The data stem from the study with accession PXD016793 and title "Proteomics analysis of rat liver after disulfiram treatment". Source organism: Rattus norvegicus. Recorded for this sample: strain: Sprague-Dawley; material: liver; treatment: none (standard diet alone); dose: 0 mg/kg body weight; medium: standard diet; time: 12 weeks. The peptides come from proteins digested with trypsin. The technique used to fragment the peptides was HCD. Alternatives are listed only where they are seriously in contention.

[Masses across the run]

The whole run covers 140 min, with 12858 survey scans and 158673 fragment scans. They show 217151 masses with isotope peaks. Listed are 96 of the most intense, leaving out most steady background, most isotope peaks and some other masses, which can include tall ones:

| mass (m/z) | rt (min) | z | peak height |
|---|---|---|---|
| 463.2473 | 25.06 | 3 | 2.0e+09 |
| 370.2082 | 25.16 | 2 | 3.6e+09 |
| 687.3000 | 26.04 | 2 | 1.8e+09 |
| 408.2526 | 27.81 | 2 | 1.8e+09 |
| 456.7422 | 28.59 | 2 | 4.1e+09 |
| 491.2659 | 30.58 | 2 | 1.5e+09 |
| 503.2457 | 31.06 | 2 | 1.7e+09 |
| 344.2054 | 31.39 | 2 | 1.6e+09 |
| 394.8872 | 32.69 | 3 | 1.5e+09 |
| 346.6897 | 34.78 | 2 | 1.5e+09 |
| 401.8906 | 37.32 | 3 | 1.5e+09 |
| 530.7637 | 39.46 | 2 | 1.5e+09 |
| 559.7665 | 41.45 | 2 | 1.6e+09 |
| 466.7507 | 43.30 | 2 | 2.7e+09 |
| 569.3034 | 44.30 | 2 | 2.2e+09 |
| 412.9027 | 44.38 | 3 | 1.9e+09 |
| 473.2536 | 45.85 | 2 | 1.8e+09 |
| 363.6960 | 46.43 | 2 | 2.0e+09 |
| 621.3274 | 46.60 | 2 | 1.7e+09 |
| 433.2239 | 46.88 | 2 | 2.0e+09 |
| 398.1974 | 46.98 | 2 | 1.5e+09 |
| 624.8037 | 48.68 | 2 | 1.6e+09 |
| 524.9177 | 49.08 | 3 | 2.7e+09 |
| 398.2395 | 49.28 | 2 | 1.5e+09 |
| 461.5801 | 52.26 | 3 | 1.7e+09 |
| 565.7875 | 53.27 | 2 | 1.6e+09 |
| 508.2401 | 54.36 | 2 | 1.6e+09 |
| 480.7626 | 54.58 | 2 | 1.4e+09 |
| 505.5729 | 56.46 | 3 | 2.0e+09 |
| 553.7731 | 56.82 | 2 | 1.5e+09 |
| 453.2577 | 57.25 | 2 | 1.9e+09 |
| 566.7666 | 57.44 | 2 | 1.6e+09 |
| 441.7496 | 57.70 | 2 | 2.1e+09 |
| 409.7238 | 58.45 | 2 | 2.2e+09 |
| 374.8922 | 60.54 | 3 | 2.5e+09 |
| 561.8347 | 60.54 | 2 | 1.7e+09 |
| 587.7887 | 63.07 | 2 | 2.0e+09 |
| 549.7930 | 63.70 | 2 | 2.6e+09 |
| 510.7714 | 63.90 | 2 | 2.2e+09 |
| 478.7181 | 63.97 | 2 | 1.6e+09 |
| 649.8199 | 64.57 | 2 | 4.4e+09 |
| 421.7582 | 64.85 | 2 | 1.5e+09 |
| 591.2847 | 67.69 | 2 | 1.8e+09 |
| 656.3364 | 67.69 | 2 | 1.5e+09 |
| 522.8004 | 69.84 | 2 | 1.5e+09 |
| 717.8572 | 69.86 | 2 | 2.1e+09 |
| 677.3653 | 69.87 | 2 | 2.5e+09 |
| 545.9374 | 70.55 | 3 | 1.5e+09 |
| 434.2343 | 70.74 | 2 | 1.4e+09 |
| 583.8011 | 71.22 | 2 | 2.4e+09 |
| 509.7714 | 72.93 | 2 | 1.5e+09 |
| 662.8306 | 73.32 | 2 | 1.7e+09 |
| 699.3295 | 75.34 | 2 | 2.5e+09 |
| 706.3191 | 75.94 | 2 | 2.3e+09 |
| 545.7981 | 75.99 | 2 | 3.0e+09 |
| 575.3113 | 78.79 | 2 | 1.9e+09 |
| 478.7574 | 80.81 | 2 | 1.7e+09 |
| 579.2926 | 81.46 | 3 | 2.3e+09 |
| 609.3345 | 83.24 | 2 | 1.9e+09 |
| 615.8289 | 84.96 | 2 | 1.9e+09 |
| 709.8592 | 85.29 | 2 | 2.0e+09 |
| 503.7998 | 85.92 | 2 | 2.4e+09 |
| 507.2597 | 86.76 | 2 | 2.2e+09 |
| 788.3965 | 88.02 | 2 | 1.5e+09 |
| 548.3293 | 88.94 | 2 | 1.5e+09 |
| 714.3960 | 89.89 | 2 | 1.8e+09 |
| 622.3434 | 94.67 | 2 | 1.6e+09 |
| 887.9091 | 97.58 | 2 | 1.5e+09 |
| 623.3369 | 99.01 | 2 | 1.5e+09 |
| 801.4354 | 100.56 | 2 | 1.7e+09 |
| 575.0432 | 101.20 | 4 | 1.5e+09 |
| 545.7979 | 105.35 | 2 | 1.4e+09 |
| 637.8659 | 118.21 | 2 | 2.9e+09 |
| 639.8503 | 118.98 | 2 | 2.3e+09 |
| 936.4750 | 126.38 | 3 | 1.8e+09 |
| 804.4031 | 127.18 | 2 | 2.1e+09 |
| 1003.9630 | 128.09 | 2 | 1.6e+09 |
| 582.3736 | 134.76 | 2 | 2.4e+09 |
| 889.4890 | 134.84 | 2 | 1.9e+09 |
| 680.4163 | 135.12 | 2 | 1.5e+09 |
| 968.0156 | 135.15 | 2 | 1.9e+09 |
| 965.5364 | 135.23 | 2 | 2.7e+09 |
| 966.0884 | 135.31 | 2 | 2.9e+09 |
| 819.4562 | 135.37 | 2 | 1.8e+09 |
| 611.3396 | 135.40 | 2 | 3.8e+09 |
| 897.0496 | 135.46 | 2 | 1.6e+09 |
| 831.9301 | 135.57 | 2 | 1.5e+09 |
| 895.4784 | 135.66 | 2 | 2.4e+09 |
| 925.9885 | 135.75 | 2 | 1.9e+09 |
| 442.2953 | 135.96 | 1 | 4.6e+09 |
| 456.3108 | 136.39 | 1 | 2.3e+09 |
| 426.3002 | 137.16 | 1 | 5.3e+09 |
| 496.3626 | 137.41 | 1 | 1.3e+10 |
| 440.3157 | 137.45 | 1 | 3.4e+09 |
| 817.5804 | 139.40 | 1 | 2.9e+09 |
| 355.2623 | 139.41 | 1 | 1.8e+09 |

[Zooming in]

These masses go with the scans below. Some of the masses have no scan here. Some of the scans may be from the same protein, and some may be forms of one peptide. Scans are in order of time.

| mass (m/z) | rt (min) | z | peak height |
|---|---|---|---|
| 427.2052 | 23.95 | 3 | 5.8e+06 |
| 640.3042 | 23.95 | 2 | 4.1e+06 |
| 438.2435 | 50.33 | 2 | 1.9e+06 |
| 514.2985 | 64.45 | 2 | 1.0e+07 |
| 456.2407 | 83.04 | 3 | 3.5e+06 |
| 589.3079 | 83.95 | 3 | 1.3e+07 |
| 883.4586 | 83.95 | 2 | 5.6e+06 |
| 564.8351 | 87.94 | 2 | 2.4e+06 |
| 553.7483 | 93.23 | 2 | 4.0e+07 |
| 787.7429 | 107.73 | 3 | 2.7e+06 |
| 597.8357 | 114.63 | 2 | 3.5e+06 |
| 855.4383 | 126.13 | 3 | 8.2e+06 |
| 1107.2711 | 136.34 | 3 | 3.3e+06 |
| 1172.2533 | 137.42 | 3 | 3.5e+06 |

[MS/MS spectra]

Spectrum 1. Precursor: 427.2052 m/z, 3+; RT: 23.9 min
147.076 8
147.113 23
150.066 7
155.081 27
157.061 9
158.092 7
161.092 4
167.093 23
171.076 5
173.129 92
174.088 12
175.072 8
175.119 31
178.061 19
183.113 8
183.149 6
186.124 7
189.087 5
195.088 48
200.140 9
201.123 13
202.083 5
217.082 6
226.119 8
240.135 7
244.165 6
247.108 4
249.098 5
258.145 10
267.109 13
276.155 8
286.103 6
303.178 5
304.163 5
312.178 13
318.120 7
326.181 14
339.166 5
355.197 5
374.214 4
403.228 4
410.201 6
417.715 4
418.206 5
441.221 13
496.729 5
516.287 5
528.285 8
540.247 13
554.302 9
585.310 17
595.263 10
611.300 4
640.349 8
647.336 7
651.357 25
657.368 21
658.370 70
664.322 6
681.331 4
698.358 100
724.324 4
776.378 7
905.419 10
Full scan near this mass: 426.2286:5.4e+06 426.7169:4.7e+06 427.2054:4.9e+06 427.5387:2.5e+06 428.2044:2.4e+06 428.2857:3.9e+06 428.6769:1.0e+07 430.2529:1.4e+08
Assignment: SLSSEENKEEK (prob. 99%)
Source protein: Steroid receptor RNA activator 1 (Sra1, Q6QGW5)
Peak identities:
173.129 a2
147.113 y1
201.123 b2
540.247 y9^2
258.145 y2-H2O
905.419 y7
276.155 y2
183.113 b2-H2O
776.378 y6
647.336 y5
496.729 y8^2

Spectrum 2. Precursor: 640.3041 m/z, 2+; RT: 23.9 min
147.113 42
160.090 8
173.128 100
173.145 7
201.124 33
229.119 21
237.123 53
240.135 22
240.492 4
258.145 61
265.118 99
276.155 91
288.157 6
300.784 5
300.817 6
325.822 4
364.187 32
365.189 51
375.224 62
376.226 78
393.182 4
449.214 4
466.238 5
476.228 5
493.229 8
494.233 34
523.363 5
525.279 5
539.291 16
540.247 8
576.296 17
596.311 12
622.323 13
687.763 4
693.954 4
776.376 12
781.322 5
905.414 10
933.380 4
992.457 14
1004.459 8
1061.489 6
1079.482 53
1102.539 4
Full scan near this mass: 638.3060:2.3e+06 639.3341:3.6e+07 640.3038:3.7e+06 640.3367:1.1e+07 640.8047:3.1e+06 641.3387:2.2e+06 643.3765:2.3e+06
Same neutral mass as scan 1, at another charge and at about the same time. The peaks in common include scan 1's b2, y1, y2, y6, y7 and y9^2.
Assignment: SLSSEENKEEK (prob. 99%)
Source protein: Steroid receptor RNA activator 1 (Sra1, Q6QGW5)
Peak identities:
173.128 a2
276.155 y2
258.145 y2-H2O
1079.482 y9
147.113 y1
201.124 b2
992.457 y8
776.376 y6
905.414 y7
540.247 y9^2
1004.459 b9
288.157 b3
1061.489 y9-H2O

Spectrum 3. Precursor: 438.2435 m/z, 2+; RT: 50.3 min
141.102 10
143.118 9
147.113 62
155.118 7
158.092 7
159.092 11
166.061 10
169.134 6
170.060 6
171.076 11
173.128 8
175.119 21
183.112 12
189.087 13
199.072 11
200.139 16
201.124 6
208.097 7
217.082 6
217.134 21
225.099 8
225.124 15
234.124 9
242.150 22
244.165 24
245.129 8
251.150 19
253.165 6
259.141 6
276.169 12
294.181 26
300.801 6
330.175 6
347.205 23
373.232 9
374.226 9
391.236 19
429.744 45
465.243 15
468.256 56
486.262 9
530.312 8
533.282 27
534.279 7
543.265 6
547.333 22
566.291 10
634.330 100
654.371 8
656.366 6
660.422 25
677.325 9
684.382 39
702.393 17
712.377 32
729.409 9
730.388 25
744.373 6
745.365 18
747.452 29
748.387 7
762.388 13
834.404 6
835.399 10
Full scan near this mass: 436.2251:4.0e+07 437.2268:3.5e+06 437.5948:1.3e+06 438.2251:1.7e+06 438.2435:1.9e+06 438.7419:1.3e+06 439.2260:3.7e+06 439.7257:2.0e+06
Assignment: LQTWATR (prob. 90%)
Source protein: Aldehyde dehydrogenase family 16 member A1 (Aldh16a1, Q3T1L0)
Peak identities:
634.330 y5
533.282 y4
347.205 y3
242.150 b2
175.119 y1
745.365 y6-NH3
225.124 b2-NH3
762.388 y6
276.169 y2
159.092 W immonium
158.092 y1-NH3
330.175 y3-NH3
744.373 y6-H2O
259.141 y2-NH3

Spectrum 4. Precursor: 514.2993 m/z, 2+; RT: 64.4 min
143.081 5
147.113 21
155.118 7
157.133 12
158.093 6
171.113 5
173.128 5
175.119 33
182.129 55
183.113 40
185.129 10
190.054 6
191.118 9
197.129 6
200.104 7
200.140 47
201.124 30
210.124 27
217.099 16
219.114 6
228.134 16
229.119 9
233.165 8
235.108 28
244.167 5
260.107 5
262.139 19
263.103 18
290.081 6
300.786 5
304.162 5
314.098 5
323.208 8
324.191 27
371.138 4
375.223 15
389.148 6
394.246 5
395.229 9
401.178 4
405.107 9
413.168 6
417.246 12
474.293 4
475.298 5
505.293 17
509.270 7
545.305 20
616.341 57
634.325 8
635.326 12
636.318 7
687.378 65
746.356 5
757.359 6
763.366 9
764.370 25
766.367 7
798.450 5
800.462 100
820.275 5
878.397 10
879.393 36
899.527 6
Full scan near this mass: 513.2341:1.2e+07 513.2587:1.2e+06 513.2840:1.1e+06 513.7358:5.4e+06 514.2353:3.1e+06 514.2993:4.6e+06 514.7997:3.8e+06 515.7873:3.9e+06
Assignment: QVLAAQLER (prob. 99%)
Source protein: Aldehyde dehydrogenase family 16 member A1 (Aldh16a1, Q3T1L0)
Peak identities:
800.462 y7
687.378 y6
616.341 y5
200.140 a2
175.119 y1
210.124 b2-H2O
324.191 b3-NH3
545.305 y4
505.293 p-H2O^2
228.134 b2
157.133 internal LA-CO
417.246 y3
185.129 internal LA
395.229 b4-NH3
323.208 b3-H2O
200.104 internal AQ
899.527 y8
158.093 y1-NH3
304.162 y2
394.246 b4-H2O
143.081 internal AA
Probably co-isolated: FDEC[Carbamidomethyl]VLDK (2+, m/z 513.23): y1 147.113, y2 262.139, b2 263.103, y3 375.223, y4 474.293, y5 634.325, y6 763.366, y7 878.397

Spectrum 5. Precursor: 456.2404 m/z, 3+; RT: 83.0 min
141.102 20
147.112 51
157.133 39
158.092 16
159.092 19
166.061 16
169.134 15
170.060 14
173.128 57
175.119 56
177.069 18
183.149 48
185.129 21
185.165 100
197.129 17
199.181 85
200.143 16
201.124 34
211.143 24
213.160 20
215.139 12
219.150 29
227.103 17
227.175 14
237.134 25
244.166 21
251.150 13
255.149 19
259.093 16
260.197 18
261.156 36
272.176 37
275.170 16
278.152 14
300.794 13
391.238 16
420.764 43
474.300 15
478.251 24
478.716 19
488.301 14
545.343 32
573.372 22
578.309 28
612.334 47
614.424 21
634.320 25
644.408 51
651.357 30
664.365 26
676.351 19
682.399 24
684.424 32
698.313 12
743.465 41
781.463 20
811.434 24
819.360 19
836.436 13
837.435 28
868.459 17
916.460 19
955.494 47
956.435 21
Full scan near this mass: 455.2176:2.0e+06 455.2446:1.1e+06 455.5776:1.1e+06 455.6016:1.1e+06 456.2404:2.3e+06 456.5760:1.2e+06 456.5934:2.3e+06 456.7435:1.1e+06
Assignment: LALLHEQWDGGK (prob. 90%)
Source protein: Steroid receptor RNA activator 1 (Sra1, Q6QGW5)
Peak identities:
147.112 y1
157.133 a2
261.156 y3
956.435 y8
185.129 b2
159.092 W immonium
478.716 y8^2
819.360 y7
Probably co-isolated: LIEEVHAVVTVR (3+, m/z 455.60): y1 175.119, b2 227.175, y4 474.300, y5 573.372, y6 644.408, y7 781.463

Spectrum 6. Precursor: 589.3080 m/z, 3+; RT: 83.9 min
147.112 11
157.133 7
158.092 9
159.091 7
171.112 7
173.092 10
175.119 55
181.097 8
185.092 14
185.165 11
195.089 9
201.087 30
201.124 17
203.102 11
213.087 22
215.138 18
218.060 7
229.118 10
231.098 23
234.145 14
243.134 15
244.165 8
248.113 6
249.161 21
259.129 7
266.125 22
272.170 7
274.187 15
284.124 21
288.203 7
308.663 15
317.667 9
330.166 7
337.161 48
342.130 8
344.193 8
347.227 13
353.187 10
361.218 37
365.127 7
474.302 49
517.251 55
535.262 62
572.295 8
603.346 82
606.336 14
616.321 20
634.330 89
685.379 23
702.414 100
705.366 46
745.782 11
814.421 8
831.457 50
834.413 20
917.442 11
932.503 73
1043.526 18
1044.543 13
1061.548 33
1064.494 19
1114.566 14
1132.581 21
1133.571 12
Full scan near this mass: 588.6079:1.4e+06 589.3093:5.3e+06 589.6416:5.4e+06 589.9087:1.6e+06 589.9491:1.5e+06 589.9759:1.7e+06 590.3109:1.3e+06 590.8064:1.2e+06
Assignment: HGAAPTVAETEVELSVR (prob. 99%)
Source protein: Aldehyde dehydrogenase family 16 member A1 (Aldh16a1, Q3T1L0)
Peak identities:
702.414 y6
634.330 b7
603.346 y5
932.503 y8
535.262 b6
175.119 y1
517.251 b6-H2O
831.457 y7
474.302 y4
337.161 b4
705.366 b8
361.218 y3
1061.548 y9
201.087 internal AE
685.379 y6-NH3
231.098 internal ET
213.087 internal ET-H2O
266.125 b3
1132.581 y10
616.321 y11^2
834.413 b9
1064.494 b11
215.138 internal EL-CO
1043.526 y9-H2O
201.124 internal TV
274.187 y2
308.663 b7-H2O^2
243.134 internal EL
606.336 a7
1114.566 y10-H2O
203.102 internal ET-CO
917.442 b10-H2O
353.187 b8^2
229.118 internal EV
173.092 internal AE-CO
317.667 b7^2
158.092 y1-NH3
195.089 b2
344.193 y3-NH3
814.421 y7-NH3
171.112 internal VA
330.166 internal TEV
259.129 b6-H2O^2
248.113 b3-H2O

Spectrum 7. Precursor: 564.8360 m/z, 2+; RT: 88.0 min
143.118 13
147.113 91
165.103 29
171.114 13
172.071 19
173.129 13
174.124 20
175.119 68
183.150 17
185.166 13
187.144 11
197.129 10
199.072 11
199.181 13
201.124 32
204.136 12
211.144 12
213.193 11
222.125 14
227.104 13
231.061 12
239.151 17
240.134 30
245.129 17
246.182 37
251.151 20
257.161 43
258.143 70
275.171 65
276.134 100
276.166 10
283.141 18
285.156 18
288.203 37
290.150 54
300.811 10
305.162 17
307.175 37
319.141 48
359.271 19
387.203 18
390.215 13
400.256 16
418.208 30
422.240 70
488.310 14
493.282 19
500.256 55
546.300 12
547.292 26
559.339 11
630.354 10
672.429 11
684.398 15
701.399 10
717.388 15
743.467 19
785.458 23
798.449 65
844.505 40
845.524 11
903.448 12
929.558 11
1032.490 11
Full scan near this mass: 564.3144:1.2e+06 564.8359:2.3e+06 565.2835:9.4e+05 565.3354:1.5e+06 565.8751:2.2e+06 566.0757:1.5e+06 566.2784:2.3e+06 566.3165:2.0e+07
Assignment: unidentified

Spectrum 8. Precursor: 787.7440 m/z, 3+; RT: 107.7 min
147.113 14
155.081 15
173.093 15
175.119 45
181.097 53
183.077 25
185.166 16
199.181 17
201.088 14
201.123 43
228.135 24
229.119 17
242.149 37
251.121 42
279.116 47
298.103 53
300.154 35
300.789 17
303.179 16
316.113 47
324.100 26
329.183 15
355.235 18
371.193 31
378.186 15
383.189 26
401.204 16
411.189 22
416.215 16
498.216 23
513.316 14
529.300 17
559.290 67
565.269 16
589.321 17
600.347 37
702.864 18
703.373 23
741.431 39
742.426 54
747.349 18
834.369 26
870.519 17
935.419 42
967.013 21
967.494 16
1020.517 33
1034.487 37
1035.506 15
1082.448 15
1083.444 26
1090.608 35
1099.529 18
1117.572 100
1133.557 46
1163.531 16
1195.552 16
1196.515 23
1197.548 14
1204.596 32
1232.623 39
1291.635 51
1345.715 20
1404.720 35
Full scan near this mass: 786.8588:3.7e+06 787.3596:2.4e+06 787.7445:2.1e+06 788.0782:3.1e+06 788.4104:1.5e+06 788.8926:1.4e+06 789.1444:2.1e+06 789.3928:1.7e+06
Assignment: EADISSIQILSSPPAHDSPQLR (prob. 99%)
Source protein: Protein phosphatase 6, regulatory subunit 1 (Ppp6r1, A0ABK0LTU6)
Peak identities:
1117.572 y10
559.290 y10^2
298.103 b3-H2O
1291.635 y12
316.113 b3
175.119 y1
600.347 y5
1404.720 y13
300.154 internal ADI
1020.517 y9
1204.596 y11
183.077 b2-H2O
498.216 b5-H2O
411.189 b4-H2O
967.013 y18^2
355.235 internal IQI
702.864 y13^2
416.215 internal SSIQ
173.093 a2
329.183 internal SIQ
513.316 y4
201.088 b2
Probably co-isolated: YC[Carbamidomethyl]QLENAHLVVVTSWEEQR (3+, m/z 787.71): y2 303.179, b2 324.100, y6 834.369, y7 935.419, y8 1034.487, y9 1133.557, y10 1232.623, y11 1345.715

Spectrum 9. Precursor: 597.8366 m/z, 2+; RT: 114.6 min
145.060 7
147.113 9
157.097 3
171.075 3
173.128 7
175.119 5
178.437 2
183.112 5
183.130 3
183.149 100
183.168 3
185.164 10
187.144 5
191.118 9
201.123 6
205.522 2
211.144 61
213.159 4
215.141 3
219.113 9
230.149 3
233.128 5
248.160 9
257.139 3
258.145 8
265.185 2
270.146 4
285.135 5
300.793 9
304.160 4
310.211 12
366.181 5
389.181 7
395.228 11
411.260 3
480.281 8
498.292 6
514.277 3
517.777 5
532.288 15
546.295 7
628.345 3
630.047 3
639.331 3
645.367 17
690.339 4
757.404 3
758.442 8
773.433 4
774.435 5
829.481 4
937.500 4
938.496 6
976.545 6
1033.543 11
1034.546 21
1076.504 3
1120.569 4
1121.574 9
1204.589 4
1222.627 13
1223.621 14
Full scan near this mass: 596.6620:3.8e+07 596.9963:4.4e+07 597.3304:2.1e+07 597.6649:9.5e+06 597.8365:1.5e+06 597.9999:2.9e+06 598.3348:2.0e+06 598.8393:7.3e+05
Assignment: AFFALVTNGVR (prob. 99%)
Source protein: 5'-AMP-activated protein kinase subunit gamma-1 (Prkag1, P80385)
Peak identities:
645.367 y6
532.288 b5-H2O
191.118 a2
219.113 b2
758.442 y7
546.295 y5
976.545 y9
175.119 y1
366.181 b3
829.481 y8
628.345 y6-NH3
Probably co-isolated: SGIPIVTSPYQIHFTK (3+, m/z 596.66): b2 145.060, y1 147.113, y2 248.160, b3 258.145, y3 395.228, y8 1033.543, y9 1120.569

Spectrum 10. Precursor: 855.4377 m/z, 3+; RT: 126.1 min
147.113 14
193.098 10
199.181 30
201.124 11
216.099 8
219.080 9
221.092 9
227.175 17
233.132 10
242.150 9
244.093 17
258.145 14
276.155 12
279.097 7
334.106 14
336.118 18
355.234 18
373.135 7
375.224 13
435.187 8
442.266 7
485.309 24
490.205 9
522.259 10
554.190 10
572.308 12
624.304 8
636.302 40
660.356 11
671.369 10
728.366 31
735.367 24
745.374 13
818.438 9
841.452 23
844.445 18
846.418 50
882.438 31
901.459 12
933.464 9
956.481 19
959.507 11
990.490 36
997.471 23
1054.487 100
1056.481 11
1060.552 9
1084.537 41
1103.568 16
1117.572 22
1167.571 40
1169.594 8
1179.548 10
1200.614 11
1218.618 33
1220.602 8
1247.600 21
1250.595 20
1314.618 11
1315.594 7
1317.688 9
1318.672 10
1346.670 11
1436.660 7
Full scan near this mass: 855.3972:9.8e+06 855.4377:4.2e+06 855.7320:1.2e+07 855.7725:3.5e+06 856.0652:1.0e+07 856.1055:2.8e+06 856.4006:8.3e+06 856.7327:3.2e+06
Assignment: RAEVSNAIDQYVTGTIGEGEDLVK (prob. 99%)
Source protein: Bifunctional purine biosynthesis protein ATIC (Atic, O35567)
Peak identities:
846.418 y8
1084.537 b10
1218.618 y12
728.366 b7
841.452 b8
1117.572 y11
1247.600 b11
956.481 b9
244.093 internal GEG
258.145 internal VTG
147.113 y1
1346.670 b12
959.507 y9
660.356 y6
1200.614 y12-H2O
1318.672 a12
1060.552 y10
1317.688 y13
624.304 b11^2
373.135 internal GEGE
Probably co-isolated: ILQSSSEVGYDAM[Oxidation]LGDFVNM[Oxidation]VEK (3+, m/z 855.40): b2 227.175, y2 276.155, b3 355.234, y3 375.224, b4 442.266, y4 522.259, y5 636.302, y6 735.367, b7 745.374, b8 844.445, y7 882.438, b9 901.459, y8 997.471, y9 1054.487, y10 1167.571, b11 1179.548, b12 1250.595

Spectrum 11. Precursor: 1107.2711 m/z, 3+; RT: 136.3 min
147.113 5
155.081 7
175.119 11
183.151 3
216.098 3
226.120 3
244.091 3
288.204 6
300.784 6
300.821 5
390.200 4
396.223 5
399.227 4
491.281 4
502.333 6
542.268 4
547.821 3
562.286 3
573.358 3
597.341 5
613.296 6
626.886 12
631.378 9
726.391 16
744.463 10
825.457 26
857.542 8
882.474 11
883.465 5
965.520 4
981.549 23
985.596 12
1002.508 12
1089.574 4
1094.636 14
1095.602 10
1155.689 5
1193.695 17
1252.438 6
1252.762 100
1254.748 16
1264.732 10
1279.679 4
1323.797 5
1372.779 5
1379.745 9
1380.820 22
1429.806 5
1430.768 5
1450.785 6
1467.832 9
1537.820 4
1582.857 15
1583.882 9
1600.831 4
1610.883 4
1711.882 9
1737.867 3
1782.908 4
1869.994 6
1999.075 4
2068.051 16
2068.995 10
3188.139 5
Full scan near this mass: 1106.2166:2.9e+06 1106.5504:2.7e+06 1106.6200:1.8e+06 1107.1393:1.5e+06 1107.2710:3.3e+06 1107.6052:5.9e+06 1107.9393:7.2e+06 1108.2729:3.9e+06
Assignment: RQEGAALVGVLVADASAEDSGAPGLQLLETLLR (prob. 99%)
Source protein: Similar to human chromosome 2 open reading frame 72 (C9h2orf72, D4A6R4)
Peak identities:
1252.762 y11
825.457 b8
981.549 b10
1380.820 y13
1193.695 b12
726.391 b7
2068.051 b22
1582.857 y15
1094.636 b11
626.886 y11^2
985.596 y8
175.119 y1
882.474 b9
1264.732 b13
744.463 y6
1379.745 b14
1467.832 y14
631.378 y5
857.542 y7
155.081 internal PG
1450.785 b15
1869.994 y18
502.333 y4
288.204 y2
613.296 b6
1323.797 y12
883.465 y17-NH3^2
1155.689 y10
396.223 internal PGLQ
1279.679 b27-H2O^2
1537.820 b16
491.281 b10^2
542.268 b5
547.821 b11^2
216.098 internal SGA
226.120 internal GAP

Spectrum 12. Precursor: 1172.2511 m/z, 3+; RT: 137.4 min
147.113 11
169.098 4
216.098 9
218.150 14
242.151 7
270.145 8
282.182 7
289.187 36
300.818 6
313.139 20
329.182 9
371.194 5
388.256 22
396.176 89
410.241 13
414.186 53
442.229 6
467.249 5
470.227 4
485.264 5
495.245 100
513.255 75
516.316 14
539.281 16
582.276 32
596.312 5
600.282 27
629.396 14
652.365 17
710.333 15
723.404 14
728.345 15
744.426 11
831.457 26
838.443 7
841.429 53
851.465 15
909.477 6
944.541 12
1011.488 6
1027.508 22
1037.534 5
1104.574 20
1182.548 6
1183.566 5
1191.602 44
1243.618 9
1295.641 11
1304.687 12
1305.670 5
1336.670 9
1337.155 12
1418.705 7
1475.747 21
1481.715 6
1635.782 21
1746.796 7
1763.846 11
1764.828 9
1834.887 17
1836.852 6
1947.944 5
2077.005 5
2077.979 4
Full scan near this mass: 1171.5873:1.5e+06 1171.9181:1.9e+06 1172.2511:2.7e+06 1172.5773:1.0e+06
Assignment: unknown

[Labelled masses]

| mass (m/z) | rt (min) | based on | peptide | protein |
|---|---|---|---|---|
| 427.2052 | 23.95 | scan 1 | SLSSEENKEEK | Sra1 |
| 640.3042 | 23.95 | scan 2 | SLSSEENKEEK | Sra1 |
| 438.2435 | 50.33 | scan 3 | LQTWATR | Aldh16a1 |
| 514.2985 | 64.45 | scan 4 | QVLAAQLER | Aldh16a1 |
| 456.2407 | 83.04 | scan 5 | LALLHEQWDGGK | Sra1 |
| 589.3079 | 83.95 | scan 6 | HGAAPTVAETEVELSVR | Aldh16a1 |
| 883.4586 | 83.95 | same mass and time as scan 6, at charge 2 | HGAAPTVAETEVELSVR | Aldh16a1 |
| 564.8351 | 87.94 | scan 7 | unassigned | - |
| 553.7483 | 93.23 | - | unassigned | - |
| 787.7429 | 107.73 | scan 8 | EADISSIQILSSPPAHDSPQLR | Ppp6r1 |
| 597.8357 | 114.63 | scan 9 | AFFALVTNGVR | Prkag1 |
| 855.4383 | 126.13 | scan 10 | RAEVSNAIDQYVTGTIGEGEDLVK | Atic |
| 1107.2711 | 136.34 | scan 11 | RQEGAALVGVLVADASAEDSGAPGLQLLETLLR | C9h2orf72 |
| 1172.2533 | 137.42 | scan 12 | unassigned | - |

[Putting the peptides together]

- Scans 1, 2 and 5: 2 peptides of Steroid receptor RNA activator 1 (Sra1, Q6QGW5). These scans cover residues 126-137 and 192-202 of its 219 residues.
- Scans 3, 4 and 6: 3 peptides of Aldehyde dehydrogenase family 16 member A1 (Aldh16a1, Q3T1L0). These scans cover residues 604-629 and 631-637 of its 802 residues.